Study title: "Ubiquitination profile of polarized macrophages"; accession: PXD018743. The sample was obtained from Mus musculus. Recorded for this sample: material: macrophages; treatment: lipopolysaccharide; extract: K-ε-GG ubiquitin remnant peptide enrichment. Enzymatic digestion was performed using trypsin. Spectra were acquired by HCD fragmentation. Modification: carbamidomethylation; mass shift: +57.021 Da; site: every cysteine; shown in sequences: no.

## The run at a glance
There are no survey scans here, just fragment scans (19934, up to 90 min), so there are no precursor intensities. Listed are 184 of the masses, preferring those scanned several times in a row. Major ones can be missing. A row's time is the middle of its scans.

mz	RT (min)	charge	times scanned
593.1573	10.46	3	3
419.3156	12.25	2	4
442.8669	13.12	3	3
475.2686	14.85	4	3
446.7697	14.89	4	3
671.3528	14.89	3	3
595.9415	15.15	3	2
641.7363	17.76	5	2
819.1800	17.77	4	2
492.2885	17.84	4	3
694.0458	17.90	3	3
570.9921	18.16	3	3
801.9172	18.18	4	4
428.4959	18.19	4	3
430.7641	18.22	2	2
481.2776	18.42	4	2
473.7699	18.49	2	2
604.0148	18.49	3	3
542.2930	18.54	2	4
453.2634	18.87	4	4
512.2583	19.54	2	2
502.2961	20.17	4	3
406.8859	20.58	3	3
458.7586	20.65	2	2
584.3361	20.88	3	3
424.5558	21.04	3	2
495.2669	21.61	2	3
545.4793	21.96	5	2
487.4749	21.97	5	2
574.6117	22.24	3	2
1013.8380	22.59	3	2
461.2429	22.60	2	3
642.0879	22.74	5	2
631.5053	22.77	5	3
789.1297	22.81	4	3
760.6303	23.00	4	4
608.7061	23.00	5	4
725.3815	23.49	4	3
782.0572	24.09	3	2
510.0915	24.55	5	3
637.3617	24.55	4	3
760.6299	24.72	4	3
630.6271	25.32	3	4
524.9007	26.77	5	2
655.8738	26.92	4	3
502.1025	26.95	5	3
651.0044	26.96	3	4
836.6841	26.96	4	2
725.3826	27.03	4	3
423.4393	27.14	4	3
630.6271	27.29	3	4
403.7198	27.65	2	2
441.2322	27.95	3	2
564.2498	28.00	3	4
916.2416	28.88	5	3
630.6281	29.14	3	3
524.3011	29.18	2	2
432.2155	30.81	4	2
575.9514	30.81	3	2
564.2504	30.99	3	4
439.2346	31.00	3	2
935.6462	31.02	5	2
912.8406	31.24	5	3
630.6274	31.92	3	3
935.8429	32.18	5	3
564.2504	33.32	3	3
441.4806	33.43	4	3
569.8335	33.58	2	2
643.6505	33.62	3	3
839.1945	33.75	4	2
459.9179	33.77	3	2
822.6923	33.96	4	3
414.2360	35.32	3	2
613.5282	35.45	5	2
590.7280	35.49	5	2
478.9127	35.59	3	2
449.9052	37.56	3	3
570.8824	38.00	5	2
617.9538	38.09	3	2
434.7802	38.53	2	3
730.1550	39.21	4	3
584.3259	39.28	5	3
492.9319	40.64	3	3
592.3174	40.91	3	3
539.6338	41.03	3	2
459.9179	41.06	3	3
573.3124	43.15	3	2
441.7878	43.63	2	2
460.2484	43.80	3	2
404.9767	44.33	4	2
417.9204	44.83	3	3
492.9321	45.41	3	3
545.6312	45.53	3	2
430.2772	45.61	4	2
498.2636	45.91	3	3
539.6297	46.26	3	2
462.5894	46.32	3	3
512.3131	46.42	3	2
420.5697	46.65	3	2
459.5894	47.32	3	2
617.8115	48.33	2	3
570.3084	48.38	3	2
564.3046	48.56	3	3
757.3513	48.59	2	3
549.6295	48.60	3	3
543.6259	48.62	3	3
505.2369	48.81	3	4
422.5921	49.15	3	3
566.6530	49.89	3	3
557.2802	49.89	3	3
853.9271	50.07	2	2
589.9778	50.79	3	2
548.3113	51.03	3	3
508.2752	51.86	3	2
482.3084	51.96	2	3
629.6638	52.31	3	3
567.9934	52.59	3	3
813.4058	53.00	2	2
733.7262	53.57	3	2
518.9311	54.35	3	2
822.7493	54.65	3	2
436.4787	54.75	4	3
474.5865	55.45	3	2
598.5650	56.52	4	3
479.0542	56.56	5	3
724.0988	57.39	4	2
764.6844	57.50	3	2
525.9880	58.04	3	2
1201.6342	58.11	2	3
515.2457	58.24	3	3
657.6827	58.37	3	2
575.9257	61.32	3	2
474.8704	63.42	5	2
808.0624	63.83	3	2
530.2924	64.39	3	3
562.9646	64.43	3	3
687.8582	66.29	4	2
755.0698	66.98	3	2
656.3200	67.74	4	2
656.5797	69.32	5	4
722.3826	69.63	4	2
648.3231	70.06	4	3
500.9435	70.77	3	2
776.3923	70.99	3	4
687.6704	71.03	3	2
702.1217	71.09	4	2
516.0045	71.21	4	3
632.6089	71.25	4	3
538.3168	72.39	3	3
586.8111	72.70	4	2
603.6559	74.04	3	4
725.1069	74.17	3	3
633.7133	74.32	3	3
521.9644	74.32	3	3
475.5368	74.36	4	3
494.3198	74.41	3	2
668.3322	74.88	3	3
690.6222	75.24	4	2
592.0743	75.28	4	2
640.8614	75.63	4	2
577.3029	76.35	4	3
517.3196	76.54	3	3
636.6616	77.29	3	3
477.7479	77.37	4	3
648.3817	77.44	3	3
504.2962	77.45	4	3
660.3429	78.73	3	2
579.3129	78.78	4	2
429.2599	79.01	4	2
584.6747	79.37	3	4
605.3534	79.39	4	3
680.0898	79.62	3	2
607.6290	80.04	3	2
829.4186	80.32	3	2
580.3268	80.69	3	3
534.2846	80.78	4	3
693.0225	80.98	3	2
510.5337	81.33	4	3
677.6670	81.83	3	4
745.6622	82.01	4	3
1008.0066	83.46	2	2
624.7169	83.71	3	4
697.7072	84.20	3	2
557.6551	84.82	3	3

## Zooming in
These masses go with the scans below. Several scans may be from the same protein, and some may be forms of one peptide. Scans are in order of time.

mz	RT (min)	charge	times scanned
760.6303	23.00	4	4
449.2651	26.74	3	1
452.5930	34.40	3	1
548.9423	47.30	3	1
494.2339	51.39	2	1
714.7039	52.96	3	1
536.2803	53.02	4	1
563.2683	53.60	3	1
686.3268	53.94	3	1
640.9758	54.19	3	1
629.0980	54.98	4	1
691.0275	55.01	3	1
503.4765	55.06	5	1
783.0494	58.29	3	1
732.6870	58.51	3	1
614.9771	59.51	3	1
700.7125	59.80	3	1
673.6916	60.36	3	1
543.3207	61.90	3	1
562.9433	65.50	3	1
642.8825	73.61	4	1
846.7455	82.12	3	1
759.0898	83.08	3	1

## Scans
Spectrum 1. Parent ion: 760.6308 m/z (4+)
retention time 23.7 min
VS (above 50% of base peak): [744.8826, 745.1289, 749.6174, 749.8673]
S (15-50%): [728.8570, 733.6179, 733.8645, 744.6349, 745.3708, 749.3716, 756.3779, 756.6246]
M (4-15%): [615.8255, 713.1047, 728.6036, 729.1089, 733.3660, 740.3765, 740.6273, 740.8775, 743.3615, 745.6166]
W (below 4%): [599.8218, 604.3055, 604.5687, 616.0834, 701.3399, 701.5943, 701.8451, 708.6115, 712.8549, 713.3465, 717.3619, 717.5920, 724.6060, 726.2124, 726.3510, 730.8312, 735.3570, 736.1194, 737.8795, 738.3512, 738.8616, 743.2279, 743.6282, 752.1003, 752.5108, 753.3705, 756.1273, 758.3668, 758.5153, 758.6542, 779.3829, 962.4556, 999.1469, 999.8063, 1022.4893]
Fragment assignments: none
Potential peptides: none found

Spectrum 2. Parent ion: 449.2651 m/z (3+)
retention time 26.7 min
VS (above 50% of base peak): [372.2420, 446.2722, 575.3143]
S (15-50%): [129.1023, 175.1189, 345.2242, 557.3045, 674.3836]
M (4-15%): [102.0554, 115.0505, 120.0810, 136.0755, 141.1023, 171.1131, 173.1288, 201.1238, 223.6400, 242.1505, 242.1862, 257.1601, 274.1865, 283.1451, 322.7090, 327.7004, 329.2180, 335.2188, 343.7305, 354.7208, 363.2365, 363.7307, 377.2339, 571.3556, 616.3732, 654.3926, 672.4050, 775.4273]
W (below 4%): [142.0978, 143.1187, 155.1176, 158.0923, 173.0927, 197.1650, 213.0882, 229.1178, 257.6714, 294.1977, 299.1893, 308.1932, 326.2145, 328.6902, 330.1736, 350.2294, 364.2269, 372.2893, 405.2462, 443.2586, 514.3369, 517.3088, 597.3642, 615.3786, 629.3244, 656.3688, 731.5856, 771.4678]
Fragment assignments:
175.12 → y(1) +R
274.19 → y(2) +V
345.22 → y(3) +A
446.27 → y(4) +T
223.64 → y(4)²⁺
575.31 → y(5) +E
674.38 → y(6) +V
775.43 → y(7) +T
242.19 → b(2) +KL
329.22 → b(3) +S
571.36 → b(4) +K(+114.04)
672.41 → b(5) +T
771.47 → b(6) +V
158.09 → y(1)-NH3
257.16 → y(2)-NH3
557.30 → y(5)-H2O
656.37 → y(6)-H2O
328.69 → y(6)-H2O²⁺
654.39 → b(5)-H2O
327.70 → b(5)-H2O²⁺
377.23 → b(6)-H2O²⁺
443.26 → prec-H2O³⁺
143.12 → AV-CO internal
171.11 → AV internal
173.09 → TA internal
173.13 → LS-CO internal
201.12 → LS internal
229.12 → VE internal
102.06 → immonium E
Potential peptides:
1. KLSK(+114.04)TVETAVR, probability 99%

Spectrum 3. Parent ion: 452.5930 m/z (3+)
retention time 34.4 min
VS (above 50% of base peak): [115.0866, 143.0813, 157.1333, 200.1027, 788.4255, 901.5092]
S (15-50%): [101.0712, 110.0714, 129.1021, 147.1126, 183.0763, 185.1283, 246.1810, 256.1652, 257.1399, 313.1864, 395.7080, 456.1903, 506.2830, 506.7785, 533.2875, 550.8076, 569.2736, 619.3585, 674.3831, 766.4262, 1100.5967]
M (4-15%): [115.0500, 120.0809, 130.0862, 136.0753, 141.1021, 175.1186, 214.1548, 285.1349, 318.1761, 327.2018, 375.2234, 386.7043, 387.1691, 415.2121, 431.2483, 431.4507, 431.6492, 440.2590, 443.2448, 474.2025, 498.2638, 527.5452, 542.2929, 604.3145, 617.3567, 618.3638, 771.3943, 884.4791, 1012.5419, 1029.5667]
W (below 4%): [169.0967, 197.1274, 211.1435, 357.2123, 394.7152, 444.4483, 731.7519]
Fragment assignments:
147.11 → y(1) +K
246.18 → y(2) +V
375.22 → y(3) +E
617.36 → y(4) +K(+114.04)
674.38 → y(5) +G
788.43 → y(6) +N
394.72 → y(6)²⁺
901.51 → y(7) +L
1029.57 → y(8) +Q
1100.60 → y(9) +A
550.81 → y(9)²⁺
143.08 → b(2) +AA
256.17 → b(3) +I
327.20 → b(4) +A
129.10 → y(1)-H2O
130.09 → y(1)-NH3
357.21 → y(3)-H2O
771.39 → y(6)-NH3
884.48 → y(7)-NH3
1012.54 → y(8)-NH3
506.28 → y(8)-H2O²⁺
506.78 → y(8)-NH3²⁺
542.29 → y(9)-NH3²⁺
115.09 → a(2)
157.13 → AI-CO internal
185.13 → AI internal
200.10 → AQ internal
313.19 → IAQ internal
101.07 → immonium Q
Potential peptides:
1. AAIAQLNGK(+114.04)EVK, probability 99%

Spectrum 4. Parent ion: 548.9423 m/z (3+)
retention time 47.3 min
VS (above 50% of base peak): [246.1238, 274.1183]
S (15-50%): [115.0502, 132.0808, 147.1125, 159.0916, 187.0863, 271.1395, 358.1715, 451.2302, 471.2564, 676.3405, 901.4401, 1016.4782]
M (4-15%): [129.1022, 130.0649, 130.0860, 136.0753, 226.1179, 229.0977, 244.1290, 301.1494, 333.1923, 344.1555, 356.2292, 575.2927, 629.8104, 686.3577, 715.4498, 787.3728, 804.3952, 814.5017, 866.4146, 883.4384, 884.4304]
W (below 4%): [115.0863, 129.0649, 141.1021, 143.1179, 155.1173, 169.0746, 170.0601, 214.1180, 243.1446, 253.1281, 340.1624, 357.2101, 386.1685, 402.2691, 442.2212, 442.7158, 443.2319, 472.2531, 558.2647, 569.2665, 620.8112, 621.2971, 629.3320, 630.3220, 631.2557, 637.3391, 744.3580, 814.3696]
Fragment assignments:
147.11 → y(1) +K
333.19 → y(2) +W
575.29 → y(4) +NQ
676.34 → y(5) +T
804.40 → y(6) +Q
901.44 → y(7) +P
451.23 → y(7)²⁺
1016.48 → y(8) +D
629.81 → y(9)²⁺ +K(+114.04)
686.36 → y(10)²⁺ +I
274.12 → b(2) +SW
629.33 → b(4) +IK(+114.04)
744.36 → b(5) +D
129.10 → y(1)-H2O
130.09 → y(1)-NH3
558.26 → y(4)-NH3
787.37 → y(6)-NH3
883.44 → y(7)-H2O
884.43 → y(7)-NH3
442.22 → y(7)-H2O²⁺
442.72 → y(7)-NH3²⁺
620.81 → y(9)-H2O²⁺
621.30 → y(9)-NH3²⁺
246.12 → a(2)
226.12 → PQ internal
344.16 → QTN internal
356.23 → IK(+114.04) internal
358.17 → K(+114.04)D internal
471.26 → IK(+114.04)D internal
569.27 → PQTNQ internal
159.09 → immonium W
Potential peptides:
1. SWIK(+114.04)DPQTNQWK, probability 99%

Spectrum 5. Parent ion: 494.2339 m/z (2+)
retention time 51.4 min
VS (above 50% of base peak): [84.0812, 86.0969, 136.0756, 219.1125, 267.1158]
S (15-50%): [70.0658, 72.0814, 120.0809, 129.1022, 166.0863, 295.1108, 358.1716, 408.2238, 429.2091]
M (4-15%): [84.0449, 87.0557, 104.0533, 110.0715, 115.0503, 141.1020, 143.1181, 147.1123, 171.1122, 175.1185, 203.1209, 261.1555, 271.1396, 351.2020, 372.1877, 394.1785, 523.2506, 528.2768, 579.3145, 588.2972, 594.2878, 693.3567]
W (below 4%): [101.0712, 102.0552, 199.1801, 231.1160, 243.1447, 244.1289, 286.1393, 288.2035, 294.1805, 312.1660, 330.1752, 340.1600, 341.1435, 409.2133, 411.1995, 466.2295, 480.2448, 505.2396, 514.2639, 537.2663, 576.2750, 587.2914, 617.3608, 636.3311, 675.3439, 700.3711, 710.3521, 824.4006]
Fragment assignments:
166.09 → y(1) +F
408.22 → y(2) +K(+114.04)
523.25 → y(3) +D
594.29 → y(4) +A
693.36 → y(5) +V
824.40 → y(6) +M
295.11 → b(2) +YM
394.18 → b(3) +V
505.24 → y(3)-H2O
576.28 → y(4)-H2O
675.34 → y(5)-H2O
267.12 → a(2)
143.12 → VA-CO internal
171.11 → VA internal
203.12 → MV-CO internal
231.12 → MV internal
286.14 → VAD internal
330.18 → DK(+114.04)-CO internal
358.17 → DK(+114.04) internal
429.21 → ADK(+114.04) internal
528.28 → VADK(+114.04) internal
72.08 → immonium V
104.05 → immonium M
120.08 → immonium F
136.08 → immonium Y
Potential peptides:
1. YMVADK(+114.04)F, probability 99%

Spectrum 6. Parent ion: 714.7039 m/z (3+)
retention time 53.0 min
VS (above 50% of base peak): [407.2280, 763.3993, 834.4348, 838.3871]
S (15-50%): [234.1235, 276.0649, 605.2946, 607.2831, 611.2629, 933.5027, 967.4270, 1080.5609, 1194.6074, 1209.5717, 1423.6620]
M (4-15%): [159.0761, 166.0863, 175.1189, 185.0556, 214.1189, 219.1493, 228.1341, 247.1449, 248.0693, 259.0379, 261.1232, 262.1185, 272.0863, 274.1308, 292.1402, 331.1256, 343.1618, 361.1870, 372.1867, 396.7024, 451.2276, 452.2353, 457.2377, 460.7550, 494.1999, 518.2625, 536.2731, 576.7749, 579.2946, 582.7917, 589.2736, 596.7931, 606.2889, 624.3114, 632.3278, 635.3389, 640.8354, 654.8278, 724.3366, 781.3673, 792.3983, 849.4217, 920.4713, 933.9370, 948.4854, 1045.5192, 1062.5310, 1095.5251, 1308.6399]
Fragment assignments:
407.23 → y(3) +PYK
536.27 → y(4) +E
635.34 → y(5) +V
763.40 → y(7) +GA
834.43 → y(8) +A
933.50 → y(9) +V
1080.56 → y(10) +F
1194.61 → y(11) +N
292.14 → b(3) +GPH
494.20 → b(5) +SD
607.28 → b(6) +L
849.42 → b(7) +K(+114.04)
948.49 → b(8) +V
1062.53 → b(9) +N
605.29 → b(10)²⁺ +F
654.83 → b(11)²⁺ +V
518.26 → y(4)-H2O
274.13 → b(3)-H2O
589.27 → b(6)-H2O
1045.52 → b(9)-NH3
596.79 → b(10)-NH3²⁺
214.12 → VN internal
219.15 → FV-CO internal
228.13 → VAG internal
234.12 → NF-CO internal
247.14 → FV internal
261.12 → PY internal
262.12 → NF internal
361.19 → VNF internal
792.40 → PHSDLK(+114.04) internal
Potential peptides:
1. GPHSDLK(+114.04)VNFVAGAVEPYK, probability 99%

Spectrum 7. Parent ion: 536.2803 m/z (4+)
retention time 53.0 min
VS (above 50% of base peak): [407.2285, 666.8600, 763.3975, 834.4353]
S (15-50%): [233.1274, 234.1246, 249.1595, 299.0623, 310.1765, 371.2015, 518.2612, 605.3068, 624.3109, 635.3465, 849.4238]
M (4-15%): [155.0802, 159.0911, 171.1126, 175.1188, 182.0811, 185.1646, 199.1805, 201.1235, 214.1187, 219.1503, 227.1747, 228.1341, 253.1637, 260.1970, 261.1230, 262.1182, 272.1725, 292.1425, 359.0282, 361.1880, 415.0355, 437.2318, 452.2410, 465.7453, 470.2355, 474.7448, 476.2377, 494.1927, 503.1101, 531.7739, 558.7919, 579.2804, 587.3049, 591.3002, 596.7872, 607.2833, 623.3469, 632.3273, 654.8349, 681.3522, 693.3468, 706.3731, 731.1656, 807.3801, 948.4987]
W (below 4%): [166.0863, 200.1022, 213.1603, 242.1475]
The same neutral mass as scan 6, at another charge and at about the same time. The peaks in common include that scan's b(7), b(8), b(10)²⁺, b(11)²⁺, y(3), y(5), y(7) and y(8).
Fragment assignments:
310.18 → y(2) +YK
407.23 → y(3) +P
635.35 → y(5) +VE
706.37 → y(6) +A
763.40 → y(7) +G
834.44 → y(8) +A
155.08 → b(2) +GP
292.14 → b(3) +H
494.19 → b(5) +SD
607.28 → b(6) +L
849.42 → b(7) +K(+114.04)
948.50 → b(8) +V
474.74 → b(8)²⁺
531.77 → b(9)²⁺ +N
605.31 → b(10)²⁺ +F
654.83 → b(11)²⁺ +V
518.26 → y(4)-H2O
465.75 → b(8)-H2O²⁺
596.79 → b(10)-NH3²⁺
681.35 → b(12)-H2O²⁺
171.11 → VA internal
200.10 → AGA internal
214.12 → VN internal
228.13 → VAG internal
233.13 → PY-CO internal
234.12 → NF-CO internal
261.12 → PY internal
262.12 → NF internal
361.19 → VNF internal
Potential peptides:
1. GPHSDLK(+114.04)VNFVAGAVEPYK, probability 99%

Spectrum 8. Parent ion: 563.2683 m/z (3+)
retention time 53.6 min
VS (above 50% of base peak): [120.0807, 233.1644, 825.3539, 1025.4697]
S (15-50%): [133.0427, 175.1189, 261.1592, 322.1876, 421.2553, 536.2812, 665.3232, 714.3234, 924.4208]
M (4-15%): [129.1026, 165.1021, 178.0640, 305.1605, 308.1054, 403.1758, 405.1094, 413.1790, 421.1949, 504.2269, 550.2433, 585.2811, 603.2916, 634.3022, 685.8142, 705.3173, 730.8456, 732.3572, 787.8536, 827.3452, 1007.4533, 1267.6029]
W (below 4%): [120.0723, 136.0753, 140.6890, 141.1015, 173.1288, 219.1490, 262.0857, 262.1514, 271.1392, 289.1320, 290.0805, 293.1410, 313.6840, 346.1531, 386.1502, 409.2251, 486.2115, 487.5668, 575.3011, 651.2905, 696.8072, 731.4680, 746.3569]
Fragment assignments:
175.12 → y(1) +R
322.19 → y(2) +F
421.26 → y(3) +V
536.28 → y(4) +D
665.32 → y(5) +E
825.35 → y(6) +C
413.18 → y(6)²⁺
924.42 → y(7) +V
1025.47 → y(8) +T
1267.60 → y(9) +K(+114.04)
634.30 → y(9)²⁺
714.32 → y(10)²⁺ +C
787.85 → y(11)²⁺ +F
261.16 → b(2) +IF
421.19 → b(3) +C
305.16 → y(2)-NH3
1007.45 → y(8)-H2O
504.23 → y(8)-H2O²⁺
705.32 → y(10)-H2O²⁺
403.18 → b(3)-H2O
746.36 → b(5)-H2O
233.16 → a(2)
262.09 → CE-CO internal
290.08 → CE internal
308.11 → FC internal
405.11 → CED internal
550.24 → FCK(+114.04) internal
603.29 → CK(+114.04)TV internal
651.29 → FCK(+114.04)T internal
120.08 → immonium F
133.04 → immonium C(cam)
Potential peptides:
1. IFCK(+114.04)TVCEDVFR, probability 99%

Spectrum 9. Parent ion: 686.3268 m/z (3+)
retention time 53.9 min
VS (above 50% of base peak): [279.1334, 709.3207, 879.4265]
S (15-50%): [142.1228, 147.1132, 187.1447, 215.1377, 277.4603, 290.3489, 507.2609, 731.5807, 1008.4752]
Fragment assignments:
147.11 → y(1) +K
507.26 → y(5)
709.32 → y(7) +SD
879.43 → y(9) +GI
1008.48 → y(10) +E
215.14 → b(2) +IT
187.14 → a(2)
Potential peptides:
1. ITDFGLCK(+114.04)EGISDGATMK, probability 90%

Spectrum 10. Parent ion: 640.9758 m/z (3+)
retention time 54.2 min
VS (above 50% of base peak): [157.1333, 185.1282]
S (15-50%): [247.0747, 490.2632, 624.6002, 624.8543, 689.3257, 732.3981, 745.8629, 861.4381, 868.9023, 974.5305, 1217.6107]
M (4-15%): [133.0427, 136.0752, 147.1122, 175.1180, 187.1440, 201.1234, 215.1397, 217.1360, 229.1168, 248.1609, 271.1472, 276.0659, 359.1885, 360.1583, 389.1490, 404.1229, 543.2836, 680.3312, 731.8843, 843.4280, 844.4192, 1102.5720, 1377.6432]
Fragment assignments:
147.11 → y(1) +K
248.16 → y(2) +T
490.26 → y(4) +NQ
732.40 → y(5) +K(+114.04)
861.44 → y(6) +E
974.53 → y(7) +L
1102.57 → y(8) +Q
1217.61 → y(9) +D
1377.64 → y(10) +C
689.33 → y(10)²⁺
745.86 → y(11)²⁺ +I
868.90 → y(13)²⁺ +MD
185.13 → b(2) +AL
359.19 → y(3)-NH3
843.43 → y(6)-H2O
844.42 → y(6)-NH3
543.28 → y(8)-NH3²⁺
680.33 → y(10)-H2O²⁺
157.13 → a(2)
201.12 → DI-CO internal
229.12 → DI internal
247.07 → MD internal
276.07 → CD internal
360.16 → LMD internal
389.15 → DIC internal
404.12 → CDQ internal
133.04 → immonium C(cam)
Potential peptides:
1. ALMDICDQLEK(+114.04)NQTK, probability 99%

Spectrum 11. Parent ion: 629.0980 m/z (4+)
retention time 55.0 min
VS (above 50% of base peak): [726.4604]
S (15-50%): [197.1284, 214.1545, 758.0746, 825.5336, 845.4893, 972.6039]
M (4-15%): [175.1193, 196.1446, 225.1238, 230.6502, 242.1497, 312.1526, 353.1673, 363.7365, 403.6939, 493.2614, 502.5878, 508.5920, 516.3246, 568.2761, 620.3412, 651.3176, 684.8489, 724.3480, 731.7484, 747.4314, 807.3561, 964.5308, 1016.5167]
Fragment assignments:
175.12 → y(1) +R
516.32 → y(3) +VK(+114.04)
726.46 → y(5) +PL
363.74 → y(5)²⁺
825.53 → y(6) +V
972.60 → y(7) +F
747.43 → y(12)²⁺
845.49 → y(14)²⁺ +PV
964.53 → y(16)²⁺ +HT
758.07 → y(19)³⁺ +SQE
242.15 → b(2) +QI
225.12 → b(2)-NH3
312.15 → b(3)-NH3
568.28 → b(5)-H2O
353.17 → b(6)-H2O²⁺
807.36 → b(7)-NH3
403.69 → b(7)-H2O²⁺
214.15 → a(2)
197.13 → PV internal
Potential peptides:
1. QISQEHTPVALEAHFVPLVK(+114.04)R, probability 90%

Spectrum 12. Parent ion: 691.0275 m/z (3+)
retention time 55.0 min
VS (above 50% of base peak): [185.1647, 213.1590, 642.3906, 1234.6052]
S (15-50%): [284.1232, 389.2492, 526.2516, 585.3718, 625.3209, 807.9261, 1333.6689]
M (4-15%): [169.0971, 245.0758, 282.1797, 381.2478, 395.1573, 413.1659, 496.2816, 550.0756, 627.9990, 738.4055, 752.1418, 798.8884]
Fragment assignments:
389.25 → y(2) +K(+114.04)K
585.37 → y(4) +PV
642.39 → y(5) +G
1234.61 → y(10)
1333.67 → y(11) +V
807.93 → y(14)²⁺ +PAI
213.16 → b(2) +VL
625.32 → b(6)
738.41 → b(7) +I
185.16 → a(2)
169.10 → PA internal
245.08 → ED internal
282.18 → PAI internal
284.12 → DPA internal
381.25 → PAIV internal
413.17 → EDPA internal
Potential peptides:
1. VLEDPAIVSDENFGPVK(+114.04)K, probability 90%

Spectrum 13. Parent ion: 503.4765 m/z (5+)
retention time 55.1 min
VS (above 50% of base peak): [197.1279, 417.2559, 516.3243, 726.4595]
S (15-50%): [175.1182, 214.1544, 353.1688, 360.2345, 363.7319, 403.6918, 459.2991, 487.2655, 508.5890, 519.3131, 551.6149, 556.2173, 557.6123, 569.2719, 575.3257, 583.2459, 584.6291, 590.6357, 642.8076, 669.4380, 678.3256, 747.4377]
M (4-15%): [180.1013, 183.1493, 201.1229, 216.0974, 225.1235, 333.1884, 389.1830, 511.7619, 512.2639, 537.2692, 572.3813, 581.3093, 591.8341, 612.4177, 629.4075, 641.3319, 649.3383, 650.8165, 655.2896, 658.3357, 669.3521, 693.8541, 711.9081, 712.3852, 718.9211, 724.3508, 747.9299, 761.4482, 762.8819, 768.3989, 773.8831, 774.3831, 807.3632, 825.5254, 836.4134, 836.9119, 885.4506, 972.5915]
The same neutral mass as scan 11, at another charge and at about the same time. Recurring here: scan 11's y(1), y(3), y(5), y(5)²⁺, y(6), y(7) and y(12)²⁺.
Fragment assignments:
175.12 → y(1) +R
417.26 → y(2) +K(+114.04)
516.32 → y(3) +V
629.41 → y(4) +L
726.46 → y(5) +P
363.73 → y(5)²⁺
825.53 → y(6) +V
972.59 → y(7) +F
711.91 → y(11)²⁺
747.44 → y(12)²⁺ +A
225.12 → b(2)-NH3
353.17 → b(6)-H2O²⁺
807.36 → b(7)-NH3
403.69 → b(7)-H2O²⁺
537.27 → b(10)-H2O²⁺
658.34 → b(12)-H2O²⁺
693.85 → b(13)-H2O²⁺
762.88 → b(14)-NH3²⁺
836.41 → b(15)-NH3²⁺
885.45 → b(16)-H2O²⁺
214.15 → a(2)
197.13 → PV internal
201.12 → IS internal
216.10 → SQ internal
836.91 → b(15)-NH3²⁺ M+1
Potential peptides:
1. QISQEHTPVALEAHFVPLVK(+114.04)R, probability 90%

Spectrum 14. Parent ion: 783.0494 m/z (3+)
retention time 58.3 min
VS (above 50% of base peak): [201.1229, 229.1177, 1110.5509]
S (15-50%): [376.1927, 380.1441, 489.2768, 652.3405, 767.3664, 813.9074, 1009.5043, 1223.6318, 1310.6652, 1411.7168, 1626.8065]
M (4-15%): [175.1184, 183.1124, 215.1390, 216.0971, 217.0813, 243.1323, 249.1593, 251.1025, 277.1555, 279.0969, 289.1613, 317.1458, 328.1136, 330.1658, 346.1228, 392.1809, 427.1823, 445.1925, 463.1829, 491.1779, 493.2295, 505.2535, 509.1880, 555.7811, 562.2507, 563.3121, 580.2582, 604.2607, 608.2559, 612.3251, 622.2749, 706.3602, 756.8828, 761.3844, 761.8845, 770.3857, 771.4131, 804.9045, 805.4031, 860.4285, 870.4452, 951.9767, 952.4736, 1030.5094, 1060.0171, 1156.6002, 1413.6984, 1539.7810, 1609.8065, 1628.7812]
Fragment assignments:
175.12 → y(1) +R
289.16 → y(2) +N
376.19 → y(3) +S
489.28 → y(4) +L
652.34 → y(5) +Y
767.37 → y(6) +D
1009.50 → y(7) +K(+114.04)
505.25 → y(7)²⁺
1110.55 → y(8) +T
555.78 → y(8)²⁺
1223.63 → y(9) +L
612.33 → y(9)²⁺
1310.67 → y(10) +S
1411.72 → y(11) +T
706.36 → y(11)²⁺
1539.78 → y(12) +Q
770.39 → y(12)²⁺
1626.81 → y(13) +S
813.91 → y(13)²⁺
870.45 → y(14)²⁺ +I
951.98 → y(15)²⁺ +Y
1060.02 → y(17)²⁺ +TD
229.12 → b(2) +VE
330.17 → b(3) +T
445.19 → b(4) +D
608.26 → b(5) +Y
761.38 → y(12)-H2O²⁺
804.90 → y(13)-H2O²⁺
427.18 → b(4)-H2O
201.12 → a(2)
580.26 → a(5)
215.14 → LT internal
216.10 → SQ internal
217.08 → TD internal
249.16 → YI-CO internal
251.10 → DY-CO internal
277.16 → YI internal
279.10 → DY internal
317.15 → SQT internal
328.11 → ETD-H2O internal
346.12 → ETD internal
380.14 → TDY internal
392.18 → DYI internal
493.23 → TDYI internal
509.19 → ETDY internal
761.88 → y(12)-H2O²⁺ M+1
805.40 → y(13)-H2O²⁺ M+1
952.47 → y(15)²⁺ M+1
Potential peptides:
1. VETDYISQTSLTK(+114.04)DYLSNR, probability 99%

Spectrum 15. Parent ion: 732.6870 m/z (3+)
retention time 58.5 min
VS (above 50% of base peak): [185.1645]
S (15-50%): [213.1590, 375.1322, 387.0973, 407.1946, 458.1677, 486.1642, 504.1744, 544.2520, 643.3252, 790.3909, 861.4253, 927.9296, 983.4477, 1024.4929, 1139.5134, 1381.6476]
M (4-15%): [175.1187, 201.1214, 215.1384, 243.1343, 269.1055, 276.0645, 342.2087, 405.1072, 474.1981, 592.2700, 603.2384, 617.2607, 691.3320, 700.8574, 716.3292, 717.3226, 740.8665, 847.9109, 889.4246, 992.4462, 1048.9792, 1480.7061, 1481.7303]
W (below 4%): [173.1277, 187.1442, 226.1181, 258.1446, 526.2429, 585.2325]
Fragment assignments:
407.19 → y(3) +MEK
544.25 → y(4) +H
643.33 → y(5) +V
790.39 → y(6) +F
861.43 → y(7) +A
1024.49 → y(8) +Y
1139.51 → y(9) +D
1381.65 → y(10) +K(+114.04)
691.33 → y(10)²⁺
1480.71 → y(11) +V
740.87 → y(11)²⁺
847.91 → y(13)²⁺ +DV
927.93 → y(14)²⁺ +C
992.45 → y(15)²⁺ +E
1048.98 → y(16)²⁺ +I
213.16 → b(2) +VI
342.21 → b(3) +E
617.26 → b(5) +CD
716.33 → b(6) +V
258.14 → y(2)-H2O
526.24 → y(4)-H2O
983.45 → y(15)-H2O²⁺
185.16 → a(2)
215.14 → IE-CO internal
243.13 → IE internal
269.11 → HM internal
276.06 → CD internal
375.13 → CDV internal
387.10 → ECD-H2O internal
405.11 → ECD internal
474.20 → CDVV internal
504.17 → ECDV internal
592.27 → K(+114.04)DYA internal
Potential peptides:
1. VIECDVVK(+114.04)DYAFVHMEK, probability 99%

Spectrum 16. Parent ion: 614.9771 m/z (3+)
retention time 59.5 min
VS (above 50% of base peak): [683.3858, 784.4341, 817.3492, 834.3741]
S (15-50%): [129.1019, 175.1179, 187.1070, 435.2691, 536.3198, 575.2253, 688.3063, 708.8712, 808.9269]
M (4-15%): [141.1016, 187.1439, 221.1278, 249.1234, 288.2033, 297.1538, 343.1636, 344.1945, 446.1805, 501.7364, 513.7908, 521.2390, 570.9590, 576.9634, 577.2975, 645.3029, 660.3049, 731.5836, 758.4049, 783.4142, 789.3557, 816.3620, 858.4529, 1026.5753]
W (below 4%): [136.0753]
Fragment assignments:
175.12 → y(1) +R
288.20 → y(2) +L
435.27 → y(3) +F
536.32 → y(4) +T
683.39 → y(5) +F
784.43 → y(6) +T
1026.58 → y(7) +K(+114.04)
513.79 → y(7)²⁺
446.18 → b(3) +RCE
575.23 → b(4) +E
688.31 → b(5) +L
817.35 → b(6) +E
521.24 → b(7)-H2O²⁺
645.30 → b(9)-H2O²⁺
789.36 → a(6)
221.13 → TF-CO internal
249.12 → TF internal
344.19 → K(+114.04)T internal
Potential peptides:
1. RCEELEK(+114.04)TFTFLR, probability 99%

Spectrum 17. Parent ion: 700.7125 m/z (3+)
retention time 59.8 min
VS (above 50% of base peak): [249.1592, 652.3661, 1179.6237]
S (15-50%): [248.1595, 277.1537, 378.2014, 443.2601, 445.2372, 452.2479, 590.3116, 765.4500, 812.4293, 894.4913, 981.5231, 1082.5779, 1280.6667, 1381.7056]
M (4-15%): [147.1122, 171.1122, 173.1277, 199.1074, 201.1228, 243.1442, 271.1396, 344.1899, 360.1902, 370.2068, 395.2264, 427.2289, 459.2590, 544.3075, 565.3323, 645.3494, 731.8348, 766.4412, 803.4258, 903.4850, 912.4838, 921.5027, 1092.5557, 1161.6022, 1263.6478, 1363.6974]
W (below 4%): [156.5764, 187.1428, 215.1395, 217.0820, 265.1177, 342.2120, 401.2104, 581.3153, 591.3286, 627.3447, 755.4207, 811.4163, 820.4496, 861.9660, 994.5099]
Fragment assignments:
147.11 → y(1) +K
248.16 → y(2) +T
395.23 → y(3) +F
452.25 → y(4) +G
565.33 → y(5) +L
652.37 → y(6) +S
765.45 → y(7) +L
894.49 → y(8) +E
981.52 → y(9) +S
1082.58 → y(10) +T
1179.62 → y(11) +P
590.31 → y(11)²⁺
1280.67 → y(12) +T
1381.71 → y(13) +T
812.43 → y(14)²⁺ +K(+114.04)
861.97 → y(15)²⁺ +V
912.48 → y(16)²⁺ +T
277.15 → b(2) +IY
378.20 → b(3) +T
820.45 → b(6) +VK(+114.04)T
921.50 → b(7) +T
1161.60 → y(11)-H2O
581.32 → y(11)-H2O²⁺
1263.65 → y(12)-NH3
1363.70 → y(13)-H2O
360.19 → b(3)-H2O
459.26 → b(4)-H2O
803.43 → b(6)-NH3
903.49 → b(7)-H2O
249.16 → a(2)
171.11 → LG internal
173.13 → TV-CO internal
199.11 → TP internal
201.12 → TV internal
217.08 → SE internal
265.12 → YT internal
342.21 → VK(+114.04) internal
344.19 → K(+114.04)T internal
427.23 → K(+114.04)TT-H2O internal
443.26 → TVK(+114.04) internal
445.24 → K(+114.04)TT internal
544.31 → TVK(+114.04)T internal
Potential peptides:
1. IYTVK(+114.04)TTPTSELSLGFTK, probability 99%

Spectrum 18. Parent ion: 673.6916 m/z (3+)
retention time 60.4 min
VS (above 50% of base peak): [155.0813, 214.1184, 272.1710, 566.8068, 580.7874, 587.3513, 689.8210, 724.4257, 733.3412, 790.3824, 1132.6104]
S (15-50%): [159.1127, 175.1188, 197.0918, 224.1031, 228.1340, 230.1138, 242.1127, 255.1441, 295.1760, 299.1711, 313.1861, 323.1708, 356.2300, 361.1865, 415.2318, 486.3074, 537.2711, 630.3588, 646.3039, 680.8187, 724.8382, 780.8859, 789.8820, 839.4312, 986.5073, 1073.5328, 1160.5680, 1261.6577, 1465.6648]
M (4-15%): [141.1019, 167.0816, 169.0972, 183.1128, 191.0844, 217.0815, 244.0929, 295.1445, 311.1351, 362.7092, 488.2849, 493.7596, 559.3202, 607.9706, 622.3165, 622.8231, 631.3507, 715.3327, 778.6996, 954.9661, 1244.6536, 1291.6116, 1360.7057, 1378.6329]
Fragment assignments:
175.12 → y(1) +R
488.28 → y(4) +ALE
559.32 → y(5) +A
630.36 → y(6) +A
1132.61 → y(9) +PYK(+114.04)
566.81 → y(9)²⁺
1261.66 → y(10) +E
1360.71 → y(11) +V
214.12 → b(2) +VN
361.19 → b(3) +F
622.32 → y(10)-H2O²⁺
622.82 → y(10)-NH3²⁺
197.09 → b(2)-NH3
228.13 → VAG internal
299.17 → VAGA internal
Potential peptides:
1. VNFVAGAVEPYK(+114.04)AAALER, probability 99%

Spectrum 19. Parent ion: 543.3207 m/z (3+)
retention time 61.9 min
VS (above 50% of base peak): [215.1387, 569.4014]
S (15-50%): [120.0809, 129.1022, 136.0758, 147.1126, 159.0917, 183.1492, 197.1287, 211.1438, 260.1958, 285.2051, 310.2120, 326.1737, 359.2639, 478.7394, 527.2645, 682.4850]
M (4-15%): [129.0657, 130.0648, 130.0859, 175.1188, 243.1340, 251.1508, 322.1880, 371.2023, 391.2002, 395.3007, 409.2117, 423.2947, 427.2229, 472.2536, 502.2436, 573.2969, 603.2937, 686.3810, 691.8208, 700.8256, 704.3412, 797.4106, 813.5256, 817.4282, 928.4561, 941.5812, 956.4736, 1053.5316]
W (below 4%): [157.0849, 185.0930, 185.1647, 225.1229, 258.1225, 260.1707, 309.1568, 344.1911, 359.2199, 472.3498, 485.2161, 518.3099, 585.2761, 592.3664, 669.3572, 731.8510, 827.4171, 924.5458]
Fragment assignments:
147.11 → y(1) +K
260.20 → y(2) +L
359.26 → y(3) +V
472.35 → y(4) +I
569.40 → y(5) +P
285.21 → y(5)²⁺
682.49 → y(6) +L
813.53 → y(7) +M
941.58 → y(8) +Q
592.37 → y(9)²⁺ +K(+114.04)
243.13 → b(2) +EI
344.19 → b(5)²⁺ +TTK(+114.04)
129.10 → y(1)-H2O
130.09 → y(1)-NH3
924.55 → y(8)-NH3
225.12 → b(2)-H2O
326.17 → b(3)-H2O
427.22 → b(4)-H2O
669.36 → b(5)-H2O
797.41 → b(6)-H2O
928.46 → b(7)-H2O
215.14 → a(2)
183.15 → LP-CO internal
211.14 → LP internal
310.21 → PIV internal
371.20 → K(+114.04)Q internal
423.29 → LPIV internal
472.25 → TK(+114.04)Q internal
502.24 → K(+114.04)QM internal
573.30 → TTK(+114.04)Q internal
603.29 → TK(+114.04)QM internal
Potential peptides:
1. EITTK(+114.04)QMLPIVLK, probability 99%

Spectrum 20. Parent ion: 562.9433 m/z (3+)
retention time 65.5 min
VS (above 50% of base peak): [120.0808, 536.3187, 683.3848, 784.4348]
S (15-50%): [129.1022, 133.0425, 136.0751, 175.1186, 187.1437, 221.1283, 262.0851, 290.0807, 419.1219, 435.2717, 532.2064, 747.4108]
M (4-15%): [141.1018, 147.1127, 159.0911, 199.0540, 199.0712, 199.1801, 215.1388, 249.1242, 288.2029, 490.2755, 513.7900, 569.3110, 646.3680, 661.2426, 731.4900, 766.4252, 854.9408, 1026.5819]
Relative to scan 16, this peptide measures about 156.10 Da lighter. The peaks in common include scan 16's y(1), y(2), y(3), y(4), y(5), y(6), y(7) and y(7)²⁺. Moved by the same mass: scan 16's b(3) to 290.08 (b(2) here), b(4) to 419.12 (b(3) here), b(5) to 532.21 (b(4) here), b(6) to 661.24 (b(5) here).
Fragment assignments:
175.12 → y(1) +R
288.20 → y(2) +L
435.27 → y(3) +F
536.32 → y(4) +T
683.38 → y(5) +F
784.43 → y(6) +T
1026.58 → y(7) +K(+114.04)
513.79 → y(7)²⁺
290.08 → b(2) +CE
419.12 → b(3) +E
532.21 → b(4) +L
661.24 → b(5) +E
766.43 → y(6)-H2O
569.31 → y(8)-H2O²⁺
133.04 → a(1)
262.09 → a(2)
221.13 → TF-CO internal
249.12 → TF internal
120.08 → immonium F
Potential peptides:
1. CEELEK(+114.04)TFTFLR, probability 99%

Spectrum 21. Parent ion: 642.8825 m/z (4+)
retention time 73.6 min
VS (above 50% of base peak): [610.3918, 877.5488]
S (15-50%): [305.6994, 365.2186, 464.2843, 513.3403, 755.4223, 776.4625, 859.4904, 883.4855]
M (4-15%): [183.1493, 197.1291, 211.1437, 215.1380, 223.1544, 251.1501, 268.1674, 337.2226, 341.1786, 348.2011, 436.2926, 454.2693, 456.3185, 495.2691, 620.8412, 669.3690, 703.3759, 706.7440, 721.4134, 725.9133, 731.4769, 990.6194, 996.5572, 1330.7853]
Fragment assignments:
456.32 → y(4)
513.34 → y(5) +G
610.39 → y(6) +P
305.70 → y(6)²⁺
877.55 → y(9) +PGL
990.62 → y(10) +L
776.46 → y(20)³⁺
883.49 → b(8)
996.56 → b(9) +I
1330.79 → y(12)-NH3
183.15 → LP-CO internal
211.14 → LP internal
223.15 → LH-CO internal
251.15 → LH internal
268.17 → GLP internal
348.20 → PLH internal
365.22 → PGLP internal
454.27 → IKPD internal
464.28 → PGPLV internal
495.27 → PLHF internal
755.42 → PLHFFI internal
Potential peptides:
1. AGLPLHFFIKPDK(+114.04)LPGLPGPLVK, probability 65%
2. AGLPLHFFIK(+114.04)PDKLPGLPGPLVK, probability 25%
The site of the modification is ambiguous.

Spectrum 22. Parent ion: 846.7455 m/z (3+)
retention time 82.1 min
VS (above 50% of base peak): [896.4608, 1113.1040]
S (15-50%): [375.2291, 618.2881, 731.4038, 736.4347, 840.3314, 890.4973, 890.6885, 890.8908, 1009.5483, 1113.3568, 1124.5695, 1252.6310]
Fragment assignments:
375.23 → y(3) +ISR
736.43 → y(6) +TFL
896.46 → y(7) +C
1009.55 → y(8) +L
1124.57 → y(9) +D
1252.63 → y(10) +Q
Potential peptides:
1. AK(+114.04)EVSDGENLEQDLCTFLISR, probability 90%

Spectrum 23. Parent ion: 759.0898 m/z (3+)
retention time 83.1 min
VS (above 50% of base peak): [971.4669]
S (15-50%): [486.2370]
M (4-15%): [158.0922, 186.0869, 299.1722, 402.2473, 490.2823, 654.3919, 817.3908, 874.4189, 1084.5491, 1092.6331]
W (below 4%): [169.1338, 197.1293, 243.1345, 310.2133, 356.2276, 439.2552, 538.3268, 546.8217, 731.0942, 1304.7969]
Fragment assignments:
402.25 → y(3) +NLR
817.39 → y(7)
874.42 → y(8) +G
971.47 → y(9) +P
486.24 → y(9)²⁺
1084.55 → y(10) +L
186.09 → b(2) +NA
299.17 → b(3) +L
654.39 → b(5) +K(+114.04)L
1092.63 → b(9)
546.82 → b(9)²⁺
1304.80 → b(11) +VL
158.09 → a(2)
169.13 → PV-CO internal
197.13 → PV internal
243.13 → LE internal
310.21 → LPV internal
356.23 → LK(+114.04) internal
439.26 → PVLE internal
Potential peptides:
1. NALK(+114.04)LPVLEVLPGGGWDNLR, probability 90%

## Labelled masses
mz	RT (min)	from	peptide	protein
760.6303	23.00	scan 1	not assigned	-
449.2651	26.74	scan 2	KLSK(+114.04)TVETAVR	Mpeg1
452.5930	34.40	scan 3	AAIAQLNGK(+114.04)EVK	Rbm14
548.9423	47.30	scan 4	SWIK(+114.04)DPQTNQWK	Mpeg1
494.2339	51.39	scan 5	YMVADK(+114.04)F	Ppp2r1b (or a close relative)
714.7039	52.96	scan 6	GPHSDLK(+114.04)VNFVAGAVEPYK	Tcirg1
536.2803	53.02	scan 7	GPHSDLK(+114.04)VNFVAGAVEPYK	Tcirg1
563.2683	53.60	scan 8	IFCK(+114.04)TVCEDVFR	Mpeg1
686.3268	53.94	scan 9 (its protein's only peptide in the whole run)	ITDFGLCK(+114.04)EGISDGATMK	Akt2 (rests on one peptide)
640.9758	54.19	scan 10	ALMDICDQLEK(+114.04)NQTK	Mpeg1
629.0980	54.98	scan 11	QISQEHTPVALEAHFVPLVK(+114.04)R	Ppp2r1b
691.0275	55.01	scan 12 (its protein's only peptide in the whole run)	VLEDPAIVSDENFGPVK(+114.04)K	Nadk (rests on one peptide)
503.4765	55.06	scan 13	QISQEHTPVALEAHFVPLVK(+114.04)R	Ppp2r1b
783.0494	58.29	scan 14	VETDYISQTSLTK(+114.04)DYLSNR	Mpeg1
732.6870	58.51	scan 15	VIECDVVK(+114.04)DYAFVHMEK	Rbm14
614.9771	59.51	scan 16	RCEELEK(+114.04)TFTFLR	Tcirg1
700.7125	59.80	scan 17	IYTVK(+114.04)TTPTSELSLGFTK	Mpeg1
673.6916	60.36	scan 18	VNFVAGAVEPYK(+114.04)AAALER	Tcirg1
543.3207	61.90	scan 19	EITTK(+114.04)QMLPIVLK	Ppp2r1b
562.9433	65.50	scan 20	CEELEK(+114.04)TFTFLR	Tcirg1
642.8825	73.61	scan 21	AGLPLHFFIKPDK(+114.04)LPGLPGPLVK (site uncertain)	Mpeg1
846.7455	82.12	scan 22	AK(+114.04)EVSDGENLEQDLCTFLISR	Pik3c3
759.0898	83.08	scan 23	NALK(+114.04)LPVLEVLPGGGWDNLR	Mpeg1

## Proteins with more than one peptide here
- Scans 2, 4, 8, 10, 14, 17, 21 and 23: 8 peptides of Macrophage-expressed gene 1 protein (Mpeg1, A1L314). These scans cover residues 36-55, 156-188, 252-270, 306-339, 440-451 and 617-628 of its 713 residues.
- Scans 3 and 15: 2 peptides of RNA-binding protein 14 (Rbm14, Q8C2Q3). These scans cover residues 105-121 and 127-138 of its 669 residues.
- Scans 5, 11, 13 and 19: 3 peptides of Serine/threonine-protein phosphatase 2A 65 kDa regulatory subunit A beta isoform (Ppp2r1b, Q7TNP2). These scans cover residues 126-146, 273-279 and 527-539 of its 601 residues. 1 of the peptides could also come from a close relative.
- Scans 6, 7, 16, 18 and 20: 4 peptides of V-type proton ATPase subunit a (Tcirg1, Q91W06). These scans cover residues 57-69 and 161-185 of its 834 residues.